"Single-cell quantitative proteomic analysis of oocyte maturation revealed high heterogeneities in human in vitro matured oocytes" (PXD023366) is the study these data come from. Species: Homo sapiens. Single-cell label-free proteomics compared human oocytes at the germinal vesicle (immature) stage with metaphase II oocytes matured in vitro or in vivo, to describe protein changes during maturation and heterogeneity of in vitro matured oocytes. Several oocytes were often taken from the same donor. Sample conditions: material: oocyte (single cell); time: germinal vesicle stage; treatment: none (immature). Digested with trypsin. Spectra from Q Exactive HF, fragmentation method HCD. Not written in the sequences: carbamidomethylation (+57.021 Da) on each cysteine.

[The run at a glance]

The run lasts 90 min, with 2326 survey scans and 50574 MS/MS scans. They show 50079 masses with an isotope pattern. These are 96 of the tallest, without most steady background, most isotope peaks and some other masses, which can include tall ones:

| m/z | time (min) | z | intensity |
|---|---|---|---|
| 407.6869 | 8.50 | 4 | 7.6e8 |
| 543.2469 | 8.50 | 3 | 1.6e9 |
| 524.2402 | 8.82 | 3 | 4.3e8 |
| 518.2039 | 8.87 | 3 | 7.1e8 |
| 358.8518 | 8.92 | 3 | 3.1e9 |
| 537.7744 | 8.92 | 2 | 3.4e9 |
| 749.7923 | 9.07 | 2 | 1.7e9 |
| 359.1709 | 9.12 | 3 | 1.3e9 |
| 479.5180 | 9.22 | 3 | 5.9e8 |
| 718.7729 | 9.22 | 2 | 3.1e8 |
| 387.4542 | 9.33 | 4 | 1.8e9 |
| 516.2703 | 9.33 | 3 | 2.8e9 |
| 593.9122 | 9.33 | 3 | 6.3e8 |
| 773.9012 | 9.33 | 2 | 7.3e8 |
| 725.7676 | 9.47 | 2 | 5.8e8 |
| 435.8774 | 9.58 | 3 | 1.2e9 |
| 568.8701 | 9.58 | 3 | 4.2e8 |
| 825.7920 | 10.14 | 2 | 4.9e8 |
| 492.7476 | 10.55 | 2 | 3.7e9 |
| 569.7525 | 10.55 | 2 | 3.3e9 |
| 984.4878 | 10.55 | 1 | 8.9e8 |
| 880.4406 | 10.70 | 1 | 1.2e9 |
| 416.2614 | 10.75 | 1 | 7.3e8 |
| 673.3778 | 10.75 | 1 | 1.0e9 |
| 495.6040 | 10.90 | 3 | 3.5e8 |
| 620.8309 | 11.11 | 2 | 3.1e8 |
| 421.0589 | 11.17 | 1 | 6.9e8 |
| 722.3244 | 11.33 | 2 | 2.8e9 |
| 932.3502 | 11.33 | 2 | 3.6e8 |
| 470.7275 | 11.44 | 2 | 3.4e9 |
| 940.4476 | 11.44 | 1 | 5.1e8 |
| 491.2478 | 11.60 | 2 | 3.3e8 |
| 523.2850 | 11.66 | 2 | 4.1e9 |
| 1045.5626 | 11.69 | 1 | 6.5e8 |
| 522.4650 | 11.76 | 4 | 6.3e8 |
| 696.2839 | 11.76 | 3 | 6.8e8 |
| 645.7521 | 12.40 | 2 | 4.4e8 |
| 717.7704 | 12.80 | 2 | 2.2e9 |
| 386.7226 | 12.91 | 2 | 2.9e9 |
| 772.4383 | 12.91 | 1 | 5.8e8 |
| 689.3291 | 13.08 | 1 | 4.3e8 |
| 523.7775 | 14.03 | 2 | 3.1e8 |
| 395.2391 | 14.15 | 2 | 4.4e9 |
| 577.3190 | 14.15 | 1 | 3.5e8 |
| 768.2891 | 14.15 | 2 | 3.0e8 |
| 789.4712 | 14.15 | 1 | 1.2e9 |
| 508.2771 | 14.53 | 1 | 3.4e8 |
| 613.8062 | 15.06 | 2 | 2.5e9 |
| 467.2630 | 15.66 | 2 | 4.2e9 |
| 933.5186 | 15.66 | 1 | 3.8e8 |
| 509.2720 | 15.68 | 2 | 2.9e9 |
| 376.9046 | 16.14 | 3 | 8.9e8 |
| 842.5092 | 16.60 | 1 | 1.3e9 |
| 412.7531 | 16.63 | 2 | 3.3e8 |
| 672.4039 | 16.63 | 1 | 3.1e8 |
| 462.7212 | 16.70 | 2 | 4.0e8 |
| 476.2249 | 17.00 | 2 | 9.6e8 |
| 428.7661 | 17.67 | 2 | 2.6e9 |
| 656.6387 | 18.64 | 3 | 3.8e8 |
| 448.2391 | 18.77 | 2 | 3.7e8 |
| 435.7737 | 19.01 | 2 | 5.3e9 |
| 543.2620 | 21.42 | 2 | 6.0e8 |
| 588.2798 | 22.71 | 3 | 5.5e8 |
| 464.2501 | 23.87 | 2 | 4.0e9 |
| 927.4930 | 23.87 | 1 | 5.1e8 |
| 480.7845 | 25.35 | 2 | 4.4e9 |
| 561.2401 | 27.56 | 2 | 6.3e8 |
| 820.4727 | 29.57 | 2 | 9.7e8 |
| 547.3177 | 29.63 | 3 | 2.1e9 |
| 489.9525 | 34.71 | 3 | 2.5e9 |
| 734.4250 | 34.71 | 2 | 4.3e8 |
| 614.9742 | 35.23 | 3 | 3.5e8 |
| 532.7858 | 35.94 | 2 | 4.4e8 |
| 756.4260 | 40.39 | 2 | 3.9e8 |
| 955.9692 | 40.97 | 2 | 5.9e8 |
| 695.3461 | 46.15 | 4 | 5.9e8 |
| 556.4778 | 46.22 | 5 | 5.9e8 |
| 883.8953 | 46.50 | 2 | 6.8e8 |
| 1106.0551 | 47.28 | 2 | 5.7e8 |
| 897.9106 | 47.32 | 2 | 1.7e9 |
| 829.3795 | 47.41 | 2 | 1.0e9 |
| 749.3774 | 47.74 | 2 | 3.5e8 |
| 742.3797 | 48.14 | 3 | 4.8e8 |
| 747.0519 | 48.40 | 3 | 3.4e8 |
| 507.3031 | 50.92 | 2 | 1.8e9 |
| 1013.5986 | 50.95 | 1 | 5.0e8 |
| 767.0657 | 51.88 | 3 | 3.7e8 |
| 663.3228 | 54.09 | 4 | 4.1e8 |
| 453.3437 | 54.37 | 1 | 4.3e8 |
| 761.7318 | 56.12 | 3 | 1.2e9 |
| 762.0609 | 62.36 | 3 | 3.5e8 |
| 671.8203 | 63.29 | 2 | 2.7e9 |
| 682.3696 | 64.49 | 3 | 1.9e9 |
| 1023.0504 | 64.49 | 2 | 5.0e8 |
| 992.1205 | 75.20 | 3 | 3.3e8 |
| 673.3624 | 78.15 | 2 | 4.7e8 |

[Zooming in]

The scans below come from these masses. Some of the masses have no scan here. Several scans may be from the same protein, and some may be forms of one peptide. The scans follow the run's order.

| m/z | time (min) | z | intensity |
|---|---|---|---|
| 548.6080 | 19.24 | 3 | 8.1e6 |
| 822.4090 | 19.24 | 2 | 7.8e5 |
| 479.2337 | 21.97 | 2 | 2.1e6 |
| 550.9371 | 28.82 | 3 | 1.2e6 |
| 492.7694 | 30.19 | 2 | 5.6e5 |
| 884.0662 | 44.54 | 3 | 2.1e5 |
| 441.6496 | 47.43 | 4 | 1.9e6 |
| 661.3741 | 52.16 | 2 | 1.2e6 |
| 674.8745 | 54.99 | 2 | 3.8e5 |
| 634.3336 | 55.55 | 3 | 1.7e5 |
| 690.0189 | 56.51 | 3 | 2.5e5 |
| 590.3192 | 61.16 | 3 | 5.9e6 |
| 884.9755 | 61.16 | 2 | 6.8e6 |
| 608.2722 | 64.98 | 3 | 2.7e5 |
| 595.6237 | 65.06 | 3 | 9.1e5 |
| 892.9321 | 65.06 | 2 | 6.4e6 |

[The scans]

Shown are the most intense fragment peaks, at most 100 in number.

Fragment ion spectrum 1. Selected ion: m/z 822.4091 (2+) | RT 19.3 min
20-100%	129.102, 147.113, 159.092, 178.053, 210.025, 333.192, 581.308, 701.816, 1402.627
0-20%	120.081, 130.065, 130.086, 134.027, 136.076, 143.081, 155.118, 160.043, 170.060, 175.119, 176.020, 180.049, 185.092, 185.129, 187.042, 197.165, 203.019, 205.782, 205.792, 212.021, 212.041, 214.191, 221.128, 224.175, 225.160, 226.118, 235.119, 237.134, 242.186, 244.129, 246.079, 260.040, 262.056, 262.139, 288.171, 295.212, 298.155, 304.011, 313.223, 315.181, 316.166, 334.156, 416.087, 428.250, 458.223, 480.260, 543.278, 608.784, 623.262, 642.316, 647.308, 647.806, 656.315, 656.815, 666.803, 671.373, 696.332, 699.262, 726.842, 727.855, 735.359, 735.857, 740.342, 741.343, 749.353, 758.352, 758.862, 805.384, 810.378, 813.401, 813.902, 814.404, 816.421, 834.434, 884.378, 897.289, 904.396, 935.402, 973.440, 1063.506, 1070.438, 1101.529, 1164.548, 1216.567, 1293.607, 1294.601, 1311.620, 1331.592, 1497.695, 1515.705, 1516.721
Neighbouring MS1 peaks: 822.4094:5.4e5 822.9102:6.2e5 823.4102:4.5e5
Ions assigned:
* 147.113 = y1+
* 333.192 = y2+
* 480.260 = y3+
* 581.308 = y4+
* 696.332 = y5+
* 810.378 = y6+
* 973.440 = y7+
* 1101.529 = y8+
* 1216.567 = y9+
* 608.784 = y9++
* 1331.592 = y10+
* 1402.627 = y11+
* 701.816 = y11++
* 1515.705 = y12+
* 758.352 = y12++
* 242.186 = b2+
* 313.223 = b3+
* 428.250 = b4+
* 543.278 = b5+
* 671.373 = b6+
* 834.434 = b7+
* 1063.506 = b9+
* 1164.548 = b10+
* 1311.620 = b11+
* 656.315 = b11++
* 1497.695 = b12+
* 749.353 = b12++
* 129.102 = y1-H2O+
* 130.086 = y1-NH3+
* 315.181 = y2-H2O+
* 316.166 = y2-NH3+
* 224.175 = b2-H2O+
* 225.160 = b2-NH3+
* 295.212 = b3-H2O+
* 816.421 = b7-H2O+
* 1293.607 = b11-H2O+
* 1294.601 = b11-NH3+
* 647.308 = b11-H2O++
* 647.806 = b11-NH3++
* 740.342 = b12-H2O++
* 214.191 = a2+
* 813.401 = precursor-H2O++
* 185.129 = IA internal
* 244.129 = DK internal
* 334.156 = FW internal
* 120.081 = imm. F
* 136.076 = imm. Y
* 159.092 = imm. W
* 656.815 = b11++ 13C
* 1516.721 = y12+ 13C
Shortlist:
#1 KIADDKYNDTFWK (prob. 0.99)

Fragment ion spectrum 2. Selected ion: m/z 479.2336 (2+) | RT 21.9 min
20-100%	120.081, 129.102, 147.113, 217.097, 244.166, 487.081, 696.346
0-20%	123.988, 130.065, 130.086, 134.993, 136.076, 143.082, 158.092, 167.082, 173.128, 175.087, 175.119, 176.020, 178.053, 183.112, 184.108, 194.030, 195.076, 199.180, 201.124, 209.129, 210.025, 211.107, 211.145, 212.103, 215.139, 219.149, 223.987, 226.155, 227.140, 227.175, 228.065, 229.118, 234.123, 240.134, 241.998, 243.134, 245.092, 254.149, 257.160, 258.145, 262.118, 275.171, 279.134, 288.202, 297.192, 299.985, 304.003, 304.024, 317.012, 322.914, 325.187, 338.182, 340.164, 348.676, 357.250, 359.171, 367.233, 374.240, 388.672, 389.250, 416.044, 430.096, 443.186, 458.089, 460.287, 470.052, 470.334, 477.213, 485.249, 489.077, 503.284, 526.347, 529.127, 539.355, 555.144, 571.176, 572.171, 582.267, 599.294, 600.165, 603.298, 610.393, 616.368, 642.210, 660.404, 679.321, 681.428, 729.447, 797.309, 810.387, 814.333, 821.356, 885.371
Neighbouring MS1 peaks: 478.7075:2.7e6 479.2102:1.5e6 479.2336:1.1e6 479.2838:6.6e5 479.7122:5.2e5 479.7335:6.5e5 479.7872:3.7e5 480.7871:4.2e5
Ions assigned:
* 175.119 = y1+
* 338.182 = y2+
* 485.249 = y3+
* 599.294 = y4+
* 696.346 = y5+
* 348.676 = y5++
* 810.387 = y6+
* 262.118 = b2+
* 359.171 = b3+
* 158.092 = y1-NH3+
* 582.267 = y4-NH3+
* 679.321 = y5-NH3+
* 340.164 = y5-NH3++
* 245.092 = b2-NH3+
* 234.123 = a2+
* 120.081 = imm. F
* 136.076 = imm. Y
Shortlist:
#1 FNPNFYR (prob. 0.99)

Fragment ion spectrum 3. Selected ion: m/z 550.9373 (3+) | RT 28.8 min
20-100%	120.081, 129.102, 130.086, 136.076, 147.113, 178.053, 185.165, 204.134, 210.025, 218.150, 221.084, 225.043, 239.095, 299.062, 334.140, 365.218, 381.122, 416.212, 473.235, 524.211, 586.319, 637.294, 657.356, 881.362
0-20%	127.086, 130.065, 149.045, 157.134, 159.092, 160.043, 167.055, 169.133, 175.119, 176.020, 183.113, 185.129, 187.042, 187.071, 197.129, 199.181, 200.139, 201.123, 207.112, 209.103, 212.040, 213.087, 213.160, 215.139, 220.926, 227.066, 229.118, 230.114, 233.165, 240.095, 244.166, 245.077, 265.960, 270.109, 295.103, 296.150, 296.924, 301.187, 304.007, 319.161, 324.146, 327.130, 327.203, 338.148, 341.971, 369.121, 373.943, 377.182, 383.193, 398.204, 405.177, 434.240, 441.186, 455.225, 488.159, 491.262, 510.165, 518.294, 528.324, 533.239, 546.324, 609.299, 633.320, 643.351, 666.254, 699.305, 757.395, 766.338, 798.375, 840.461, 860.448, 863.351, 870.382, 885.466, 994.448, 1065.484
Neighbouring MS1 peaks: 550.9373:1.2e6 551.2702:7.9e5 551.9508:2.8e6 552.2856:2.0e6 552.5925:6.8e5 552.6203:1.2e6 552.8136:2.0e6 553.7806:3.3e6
Ions assigned:
* 147.113 = y1+
* 204.134 = y2+
* 319.161 = y3+
* 416.212 = y4+
* 473.235 = y5+
* 586.319 = y6+
* 657.356 = y7+
* 885.466 = y9+
* 209.103 = b2+
* 338.148 = b3+
* 524.211 = b5+
* 637.294 = b6+
* 766.338 = b7+
* 881.362 = b8+
* 441.186 = b8++
* 994.448 = b9+
* 1065.484 = b10+
* 129.102 = y1-H2O+
* 130.086 = y1-NH3+
* 398.204 = y4-H2O+
* 455.225 = y5-H2O+
* 863.351 = b8-H2O+
* 609.299 = b12-H2O++
* 270.109 = GPD internal
* 327.130 = GPDG internal
* 383.193 = LGPD internal
Shortlist:
#1 AHEGEIEDLALGPDGK (prob. 0.99)

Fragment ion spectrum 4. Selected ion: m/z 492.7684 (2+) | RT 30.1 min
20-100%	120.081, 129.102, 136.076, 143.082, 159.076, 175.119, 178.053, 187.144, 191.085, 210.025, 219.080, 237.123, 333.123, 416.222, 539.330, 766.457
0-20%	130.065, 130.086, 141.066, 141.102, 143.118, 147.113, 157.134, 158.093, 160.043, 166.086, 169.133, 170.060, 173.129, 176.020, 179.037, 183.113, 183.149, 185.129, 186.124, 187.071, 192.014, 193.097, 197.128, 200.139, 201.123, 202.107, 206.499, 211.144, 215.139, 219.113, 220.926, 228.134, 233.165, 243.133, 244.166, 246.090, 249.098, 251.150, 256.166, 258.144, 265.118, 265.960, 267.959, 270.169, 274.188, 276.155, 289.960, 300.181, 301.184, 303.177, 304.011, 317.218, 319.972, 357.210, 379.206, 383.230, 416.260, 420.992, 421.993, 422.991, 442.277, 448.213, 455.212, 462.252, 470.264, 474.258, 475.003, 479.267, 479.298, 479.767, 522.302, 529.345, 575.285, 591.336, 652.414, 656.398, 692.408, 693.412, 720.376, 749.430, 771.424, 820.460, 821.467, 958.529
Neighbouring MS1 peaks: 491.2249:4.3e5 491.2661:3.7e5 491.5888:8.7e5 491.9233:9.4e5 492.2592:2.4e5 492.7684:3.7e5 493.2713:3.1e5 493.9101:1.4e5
Ions assigned:
* 175.119 = y1+
* 442.277 = y4+
* 539.330 = y5+
* 270.169 = y5++
* 652.414 = y6+
* 766.457 = y7+
* 219.080 = b2+
* 333.123 = b3+
* 158.093 = y1-NH3+
* 522.302 = y5-NH3+
* 749.430 = y7-NH3+
* 191.085 = a2+
Shortlist:
#1 SMNLPPLGR (prob. 0.99)

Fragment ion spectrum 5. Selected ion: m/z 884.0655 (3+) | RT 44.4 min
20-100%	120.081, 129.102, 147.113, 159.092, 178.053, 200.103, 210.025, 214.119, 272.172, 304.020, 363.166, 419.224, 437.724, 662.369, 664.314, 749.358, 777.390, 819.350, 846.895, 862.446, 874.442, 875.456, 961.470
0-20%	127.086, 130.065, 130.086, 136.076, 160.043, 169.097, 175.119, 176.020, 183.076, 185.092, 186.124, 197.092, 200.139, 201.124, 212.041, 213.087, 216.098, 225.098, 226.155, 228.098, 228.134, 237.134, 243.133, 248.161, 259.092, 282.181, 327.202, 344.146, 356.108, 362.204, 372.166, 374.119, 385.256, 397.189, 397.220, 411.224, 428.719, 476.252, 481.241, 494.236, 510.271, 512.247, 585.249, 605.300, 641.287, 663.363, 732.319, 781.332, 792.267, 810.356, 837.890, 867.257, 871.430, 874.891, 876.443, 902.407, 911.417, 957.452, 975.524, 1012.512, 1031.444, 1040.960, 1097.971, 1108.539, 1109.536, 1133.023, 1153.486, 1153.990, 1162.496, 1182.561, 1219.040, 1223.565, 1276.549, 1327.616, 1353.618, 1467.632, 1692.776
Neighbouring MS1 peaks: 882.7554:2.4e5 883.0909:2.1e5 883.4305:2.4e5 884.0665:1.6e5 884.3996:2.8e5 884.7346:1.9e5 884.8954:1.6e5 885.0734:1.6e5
Ions assigned:
* 175.119 = y1+
* 272.172 = y2+
* 385.256 = y3+
* 662.369 = y6+
* 777.390 = y7+
* 874.442 = y8+
* 437.724 = y8++
* 961.470 = y9+
* 481.241 = y9++
* 1108.539 = y10+
* 1223.565 = y11+
* 1467.632 = y13+
* 1692.776 = y15+
* 846.895 = y15++
* 911.417 = y16++
* 1097.971 = y19++
* 1162.496 = y20++
* 1219.040 = y21++
* 214.119 = b2+
* 327.202 = b3+
* 428.719 = y8-H2O++
* 837.890 = y15-H2O++
* 902.407 = y16-H2O++
* 1031.444 = y18-H2O++
* 1153.486 = y20-H2O++
* 1153.990 = y20-NH3++
* 197.092 = b2-NH3+
* 186.124 = a2+
* 185.092 = SP internal
* 200.139 = NL-CO internal
* 213.087 = PD internal
* 226.155 = PK internal
* 228.134 = NL internal
* 243.133 = LE internal
* 259.092 = EE internal
* 356.108 = EDE-H2O internal
* 374.119 = EDE internal
* 585.249 = PKDED internal
* 732.319 = PKDEDF internal
* 120.081 = imm. F
* 136.076 = imm. Y
* 1109.536 = y10+ 13C
Shortlist:
#1 VNLEDEEEPKDEDFSPDGGYIPR (prob. 0.99)

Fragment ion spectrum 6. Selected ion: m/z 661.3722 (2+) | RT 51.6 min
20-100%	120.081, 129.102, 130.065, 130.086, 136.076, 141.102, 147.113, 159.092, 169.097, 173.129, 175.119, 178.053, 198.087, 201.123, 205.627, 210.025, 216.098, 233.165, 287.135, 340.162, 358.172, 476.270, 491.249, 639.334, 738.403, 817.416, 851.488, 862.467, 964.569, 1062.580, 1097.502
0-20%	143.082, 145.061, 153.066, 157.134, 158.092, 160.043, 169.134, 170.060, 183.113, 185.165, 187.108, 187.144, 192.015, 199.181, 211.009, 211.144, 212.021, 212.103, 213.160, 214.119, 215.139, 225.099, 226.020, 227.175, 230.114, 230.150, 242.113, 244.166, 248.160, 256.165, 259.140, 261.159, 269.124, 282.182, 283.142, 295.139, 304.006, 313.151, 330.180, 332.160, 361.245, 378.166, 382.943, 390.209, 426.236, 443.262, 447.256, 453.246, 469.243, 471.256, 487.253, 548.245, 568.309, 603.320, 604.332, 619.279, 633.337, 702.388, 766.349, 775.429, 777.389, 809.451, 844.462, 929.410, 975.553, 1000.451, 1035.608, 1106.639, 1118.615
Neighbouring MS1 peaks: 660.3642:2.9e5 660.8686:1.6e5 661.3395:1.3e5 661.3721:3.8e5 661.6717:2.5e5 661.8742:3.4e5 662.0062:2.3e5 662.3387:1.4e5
Ions assigned:
* 147.113 = y1+
* 248.160 = y2+
* 361.245 = y3+
* 476.270 = y4+
* 639.334 = y5+
* 738.403 = y6+
* 851.488 = y7+
* 964.569 = y8+
* 1035.608 = y9+
* 1106.639 = y10+
* 145.061 = b2+
* 216.098 = b3+
* 287.135 = b4+
* 358.172 = b5+
* 471.256 = b6+
* 129.102 = y1-H2O+
* 130.086 = y1-NH3+
* 230.150 = y2-H2O+
* 198.087 = b3-H2O+
* 269.124 = b4-H2O+
* 340.162 = b5-H2O+
* 453.246 = b6-H2O+
* 259.140 = a4+
* 330.180 = a5+
* 443.262 = a6+
* 212.103 = SAA-H2O internal
* 214.119 = AAA internal
* 230.114 = SAA internal
* 256.165 = AAI internal
* 378.166 = VYD internal
* 491.249 = IVYD internal
* 136.076 = imm. Y
Shortlist:
#1 GSAAAIIVYDITK (prob. 0.99)

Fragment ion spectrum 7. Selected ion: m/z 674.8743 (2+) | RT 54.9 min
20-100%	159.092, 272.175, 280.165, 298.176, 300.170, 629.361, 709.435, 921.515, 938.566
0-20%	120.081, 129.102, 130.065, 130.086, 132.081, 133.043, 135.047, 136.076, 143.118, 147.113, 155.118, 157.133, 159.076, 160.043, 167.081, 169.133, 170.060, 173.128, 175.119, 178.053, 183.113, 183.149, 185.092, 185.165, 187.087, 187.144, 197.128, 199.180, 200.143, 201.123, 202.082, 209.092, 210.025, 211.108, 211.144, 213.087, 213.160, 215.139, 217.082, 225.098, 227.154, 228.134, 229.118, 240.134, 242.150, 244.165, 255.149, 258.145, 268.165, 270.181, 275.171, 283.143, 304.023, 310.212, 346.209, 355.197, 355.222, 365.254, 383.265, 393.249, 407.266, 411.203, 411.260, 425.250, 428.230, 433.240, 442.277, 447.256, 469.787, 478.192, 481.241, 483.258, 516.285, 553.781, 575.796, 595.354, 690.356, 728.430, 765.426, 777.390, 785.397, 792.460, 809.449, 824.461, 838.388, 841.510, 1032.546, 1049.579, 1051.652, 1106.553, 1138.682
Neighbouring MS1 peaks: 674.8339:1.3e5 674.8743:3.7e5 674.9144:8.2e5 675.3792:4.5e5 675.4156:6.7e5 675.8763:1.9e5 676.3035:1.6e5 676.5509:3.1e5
Ions assigned:
* 175.119 = y1+
* 442.277 = y4+
* 709.435 = y7+
* 355.222 = y7++
* 824.461 = y8+
* 921.515 = y9+
* 1049.579 = y10+
* 300.170 = b2+
* 428.230 = b3+
* 425.250 = y4-NH3+
* 595.354 = y6-NH3+
* 1032.546 = y10-NH3+
* 516.285 = y10-H2O++
* 411.203 = b3-NH3+
* 272.175 = a2+
* 268.165 = PGL internal
* 159.092 = imm. W
Shortlist:
#1 WLQPDPGLPGLR (prob. 0.99)
Probably mixed in: LPSIPLVPVSAQK (2+), giving y1+ 147.113, b2+ 211.144, y2+ 275.171, b3+ 298.176, y3+ 346.209, b4+ 411.260, y4+ 433.240, y6+ 629.361, y7+ 728.430, y8+ 841.510, y9+ 938.566, y10+ 1051.652, y11+ 1138.682

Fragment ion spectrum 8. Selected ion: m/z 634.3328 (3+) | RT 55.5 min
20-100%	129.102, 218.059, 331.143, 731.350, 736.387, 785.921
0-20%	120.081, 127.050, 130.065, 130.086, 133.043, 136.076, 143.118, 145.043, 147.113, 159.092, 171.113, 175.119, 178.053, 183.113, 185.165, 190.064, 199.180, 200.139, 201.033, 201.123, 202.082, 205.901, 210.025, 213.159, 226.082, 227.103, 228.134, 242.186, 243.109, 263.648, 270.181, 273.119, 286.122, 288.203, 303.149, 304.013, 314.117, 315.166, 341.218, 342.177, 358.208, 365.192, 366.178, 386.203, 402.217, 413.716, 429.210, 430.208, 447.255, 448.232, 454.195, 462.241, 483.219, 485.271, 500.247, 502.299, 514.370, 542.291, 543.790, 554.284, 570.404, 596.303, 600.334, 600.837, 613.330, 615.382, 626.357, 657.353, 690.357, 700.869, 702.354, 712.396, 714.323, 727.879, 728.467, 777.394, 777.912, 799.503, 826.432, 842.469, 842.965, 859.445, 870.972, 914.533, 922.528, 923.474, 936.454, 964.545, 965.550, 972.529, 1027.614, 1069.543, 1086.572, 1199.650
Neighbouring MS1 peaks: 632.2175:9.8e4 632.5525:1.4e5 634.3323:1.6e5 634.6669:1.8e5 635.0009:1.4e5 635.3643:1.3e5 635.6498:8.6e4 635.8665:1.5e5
Ions assigned:
* 175.119 = y1+
* 288.203 = y2+
* 448.232 = y3+
* 731.350 = y6+
* 366.178 = y6++
* 859.445 = y7+
* 972.529 = y8+
* 1086.572 = y9+
* 543.790 = y9++
* 1199.650 = y10+
* 600.334 = y10++
* 657.353 = y11++
* 700.869 = y12++
* 736.387 = y13++
* 785.921 = y14++
* 842.469 = y15++
* 870.972 = y16++
* 218.059 = b2+
* 331.143 = b3+
* 430.208 = b4+
* 714.323 = y6-NH3+
* 1069.543 = y9-NH3+
* 727.879 = y13-NH3++
* 133.043 = a1+
* 190.064 = a2+
* 303.149 = a3+
* 402.217 = a4+
* 143.118 = GL-CO internal
* 171.113 = GL internal
* 185.165 = LV-CO internal
* 200.139 = NL-CO internal
* 202.082 = SN internal
* 213.159 = LV internal
* 228.134 = NL internal
* 242.186 = LK internal
* 270.181 = GLV internal
* 273.119 = ASN internal
* 315.166 = SNL internal
* 341.218 = LNL internal
* 342.177 = NLN internal
* 386.203 = ASNL internal
* 429.210 = SNLN internal
* 600.837 = y10++ 13C
* 842.965 = y15++ 13C
Shortlist:
#1 CGLVASNLNLKPGECLR (prob. 0.99)

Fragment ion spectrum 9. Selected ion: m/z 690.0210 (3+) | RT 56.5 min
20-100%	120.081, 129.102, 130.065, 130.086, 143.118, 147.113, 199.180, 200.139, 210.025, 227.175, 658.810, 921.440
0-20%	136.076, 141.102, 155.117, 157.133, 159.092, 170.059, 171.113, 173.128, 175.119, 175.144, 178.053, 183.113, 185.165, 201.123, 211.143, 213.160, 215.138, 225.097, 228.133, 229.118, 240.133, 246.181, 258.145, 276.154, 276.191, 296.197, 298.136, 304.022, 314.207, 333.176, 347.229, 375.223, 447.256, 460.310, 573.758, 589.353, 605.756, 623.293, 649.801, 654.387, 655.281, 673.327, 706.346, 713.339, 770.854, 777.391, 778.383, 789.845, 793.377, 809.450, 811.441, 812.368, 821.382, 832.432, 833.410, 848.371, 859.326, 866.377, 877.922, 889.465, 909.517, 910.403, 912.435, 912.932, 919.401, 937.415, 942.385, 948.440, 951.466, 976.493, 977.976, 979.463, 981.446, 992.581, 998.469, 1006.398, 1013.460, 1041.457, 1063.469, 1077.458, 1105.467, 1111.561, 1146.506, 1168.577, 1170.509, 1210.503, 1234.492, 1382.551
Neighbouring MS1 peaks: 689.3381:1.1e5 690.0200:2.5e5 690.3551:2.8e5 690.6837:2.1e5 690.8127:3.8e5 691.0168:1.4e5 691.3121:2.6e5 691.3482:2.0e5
Ions assigned:
* 147.113 = y1+
* 246.181 = y2+
* 347.229 = y3+
* 460.310 = y4+
* 589.353 = y5+
* 832.432 = y7+
* 889.465 = y8+
* 976.493 = y9+
* 713.339 = y13++
* 770.854 = y14++
* 821.382 = y15++
* 877.922 = y16++
* 921.440 = y17++
* 977.976 = y18++
* 227.175 = b2+
* 314.207 = b3+
* 979.463 = b9+
* 129.102 = y1-H2O+
* 130.086 = y1-NH3+
* 812.368 = y15-H2O++
* 912.435 = y17-H2O++
* 912.932 = y17-NH3++
* 296.197 = b3-H2O+
* 199.180 = a2+
* 240.133 = LSG-H2O internal
* 258.145 = LSG internal
Shortlist:
#1 LISLTDENALSGNEELTVK with a sodium ion in place of a proton (+21.982 Da) (unlocalised) (prob. 0.90)

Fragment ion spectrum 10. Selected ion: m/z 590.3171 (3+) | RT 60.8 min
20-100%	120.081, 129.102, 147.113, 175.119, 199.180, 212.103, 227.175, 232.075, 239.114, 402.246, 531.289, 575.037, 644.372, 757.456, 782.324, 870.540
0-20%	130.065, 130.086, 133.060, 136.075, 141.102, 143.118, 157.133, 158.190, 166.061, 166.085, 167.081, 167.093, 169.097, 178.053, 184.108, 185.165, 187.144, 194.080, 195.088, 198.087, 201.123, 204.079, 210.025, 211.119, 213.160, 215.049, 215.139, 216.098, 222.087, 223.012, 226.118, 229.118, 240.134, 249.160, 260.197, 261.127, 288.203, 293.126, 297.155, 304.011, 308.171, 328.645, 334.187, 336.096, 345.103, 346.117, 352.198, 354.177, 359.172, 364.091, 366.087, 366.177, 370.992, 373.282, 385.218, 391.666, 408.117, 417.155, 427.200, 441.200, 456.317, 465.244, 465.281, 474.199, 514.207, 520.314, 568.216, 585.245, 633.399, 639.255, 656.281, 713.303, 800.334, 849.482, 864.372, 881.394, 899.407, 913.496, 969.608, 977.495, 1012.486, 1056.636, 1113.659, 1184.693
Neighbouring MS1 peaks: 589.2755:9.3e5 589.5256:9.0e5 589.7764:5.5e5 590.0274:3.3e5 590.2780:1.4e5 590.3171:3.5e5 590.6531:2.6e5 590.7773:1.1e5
Ions assigned:
* 175.119 = y1+
* 288.203 = y2+
* 402.246 = y3+
* 531.289 = y4+
* 644.372 = y5+
* 757.456 = y6+
* 870.540 = y7+
* 969.608 = y8+
* 1056.636 = y9+
* 1113.659 = y10+
* 1184.693 = y11+
* 232.075 = b2+
* 417.155 = b4+
* 514.207 = b5+
* 585.245 = b6+
* 656.281 = b7+
* 713.303 = b8+
* 800.334 = b9+
* 899.407 = b10+
* 1012.486 = b11+
* 385.218 = y3-NH3+
* 520.314 = y9-NH3++
* 568.216 = b6-NH3+
* 639.255 = b7-NH3+
* 782.324 = b9-H2O+
* 881.394 = b10-H2O+
* 204.079 = a2+
* 141.102 = PA-CO internal
* 169.097 = PA internal
* 184.108 = NP-CO internal
* 185.165 = VI-CO internal
* 198.087 = AGS-H2O internal
* 199.180 = IL-CO internal
* 212.103 = NP internal
* 213.160 = VI internal
* 216.098 = AGS internal
* 227.175 = IL internal
* 240.134 = PAA internal
* 297.155 = PAAG internal
* 346.117 = CAN internal
* 354.177 = ANPA internal
Shortlist:
#1 ACANPAAGSVILLENLR (prob. 0.99)

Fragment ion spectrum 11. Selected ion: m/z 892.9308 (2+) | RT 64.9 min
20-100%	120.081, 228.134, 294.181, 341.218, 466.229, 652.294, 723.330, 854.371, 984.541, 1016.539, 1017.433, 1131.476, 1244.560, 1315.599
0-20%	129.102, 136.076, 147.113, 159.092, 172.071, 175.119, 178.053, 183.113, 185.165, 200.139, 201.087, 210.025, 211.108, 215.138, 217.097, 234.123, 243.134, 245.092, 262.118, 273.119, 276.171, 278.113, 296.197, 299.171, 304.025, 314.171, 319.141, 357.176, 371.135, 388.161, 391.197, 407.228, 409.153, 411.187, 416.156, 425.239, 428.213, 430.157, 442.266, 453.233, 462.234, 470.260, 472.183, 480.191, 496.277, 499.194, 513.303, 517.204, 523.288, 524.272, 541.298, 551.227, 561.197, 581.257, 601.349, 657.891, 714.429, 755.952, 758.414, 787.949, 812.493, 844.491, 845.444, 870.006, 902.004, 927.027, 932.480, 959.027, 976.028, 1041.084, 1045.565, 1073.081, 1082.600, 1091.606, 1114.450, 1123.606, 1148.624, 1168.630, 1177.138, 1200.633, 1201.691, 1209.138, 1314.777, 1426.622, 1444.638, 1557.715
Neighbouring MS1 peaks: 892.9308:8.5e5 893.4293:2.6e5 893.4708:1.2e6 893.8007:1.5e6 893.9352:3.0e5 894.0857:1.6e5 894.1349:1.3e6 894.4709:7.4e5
Ions assigned:
* 147.113 = y1+
* 294.181 = y2+
* 466.229 = y4+
* 581.257 = y5+
* 652.294 = y6+
* 723.330 = y7+
* 854.371 = y8+
* 1017.433 = y9+
* 1131.476 = y10+
* 1244.560 = y11+
* 1315.599 = y12+
* 1444.638 = y13+
* 1557.715 = y14+
* 228.134 = b2+
* 341.218 = b3+
* 470.260 = b4+
* 541.298 = b5+
* 129.102 = y1-H2O+
* 276.171 = y2-H2O+
* 391.197 = y3-H2O+
* 1114.450 = y10-NH3+
* 1426.622 = y13-H2O+
* 211.108 = b2-NH3+
* 453.233 = b4-NH3+
* 523.288 = b5-H2O+
* 524.272 = b5-NH3+
* 200.139 = a2+
* 442.266 = a4+
* 513.303 = a5+
* 201.087 = EA internal
* 215.138 = LE-CO internal
* 243.134 = LE internal
* 278.113 = NY internal
* 299.171 = AIN internal
* 314.171 = LEA internal
* 357.176 = NLE internal
* 409.153 = NYM internal
* 428.213 = NLEA internal
* 462.234 = AINY internal
* 480.191 = NYMA internal
* 120.081 = imm. F
* 136.076 = imm. Y
Shortlist:
#1 LNLEAINYMAADGDFK (prob. 0.99)

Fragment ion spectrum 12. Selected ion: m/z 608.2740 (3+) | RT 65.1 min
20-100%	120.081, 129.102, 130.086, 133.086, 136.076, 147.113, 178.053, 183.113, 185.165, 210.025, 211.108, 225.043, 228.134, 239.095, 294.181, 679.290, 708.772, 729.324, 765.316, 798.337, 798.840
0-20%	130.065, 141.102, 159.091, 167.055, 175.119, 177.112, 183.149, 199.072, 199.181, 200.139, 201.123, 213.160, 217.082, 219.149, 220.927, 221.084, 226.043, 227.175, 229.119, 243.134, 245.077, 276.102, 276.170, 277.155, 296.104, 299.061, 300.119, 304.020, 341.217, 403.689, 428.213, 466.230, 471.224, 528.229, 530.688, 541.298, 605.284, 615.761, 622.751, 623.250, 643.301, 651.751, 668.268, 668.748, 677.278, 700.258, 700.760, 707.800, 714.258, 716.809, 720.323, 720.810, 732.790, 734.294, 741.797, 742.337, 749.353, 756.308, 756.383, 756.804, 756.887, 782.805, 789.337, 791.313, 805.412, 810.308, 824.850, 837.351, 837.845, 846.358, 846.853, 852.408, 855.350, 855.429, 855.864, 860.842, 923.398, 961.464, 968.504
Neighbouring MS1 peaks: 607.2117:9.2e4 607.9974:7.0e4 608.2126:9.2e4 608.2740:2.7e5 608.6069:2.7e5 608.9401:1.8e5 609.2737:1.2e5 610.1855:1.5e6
Ions assigned: no assignments
Shortlist: no confident match

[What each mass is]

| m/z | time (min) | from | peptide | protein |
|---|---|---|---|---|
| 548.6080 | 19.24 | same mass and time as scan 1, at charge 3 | KIADDKYNDTFWK | HSP90B1 |
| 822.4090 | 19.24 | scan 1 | KIADDKYNDTFWK | HSP90B1 |
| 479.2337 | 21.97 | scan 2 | FNPNFYR | UBE2Z |
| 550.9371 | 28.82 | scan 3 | AHEGEIEDLALGPDGK | PREB |
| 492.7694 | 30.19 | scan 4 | SMNLPPLGR | OVCH1 |
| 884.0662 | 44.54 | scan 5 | VNLEDEEEPKDEDFSPDGGYIPR | TXNDC12 |
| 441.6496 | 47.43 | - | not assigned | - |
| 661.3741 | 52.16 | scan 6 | GSAAAIIVYDITK | RAB22A |
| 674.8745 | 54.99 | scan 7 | WLQPDPGLPGLR | ZP1 |
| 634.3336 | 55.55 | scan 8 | CGLVASNLNLKPGECLR | LGALS1 |
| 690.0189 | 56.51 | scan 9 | LISLTDENALSGNEELTVK + a sodium ion in place of a proton (+21.982 Da) (site open) | HSP90B1 |
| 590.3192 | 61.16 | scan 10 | ACANPAAGSVILLENLR | PGK1 |
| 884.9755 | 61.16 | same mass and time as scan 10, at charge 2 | ACANPAAGSVILLENLR | PGK1 |
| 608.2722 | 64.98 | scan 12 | not assigned | - |
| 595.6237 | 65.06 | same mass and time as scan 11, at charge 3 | LNLEAINYMAADGDFK | LGALS1 |
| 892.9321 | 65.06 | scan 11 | LNLEAINYMAADGDFK | LGALS1 |

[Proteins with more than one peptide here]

- Scans 1 and 9: 2 peptides of Endoplasmin (HSP90B1, P14625). These scans cover residues 117-135 and 474-486 of its 803 residues.
- Scans 8 and 11: 2 peptides of Galectin-1 (LGALS1, P09382). These scans cover residues 3-19 and 113-128 of its 135 residues.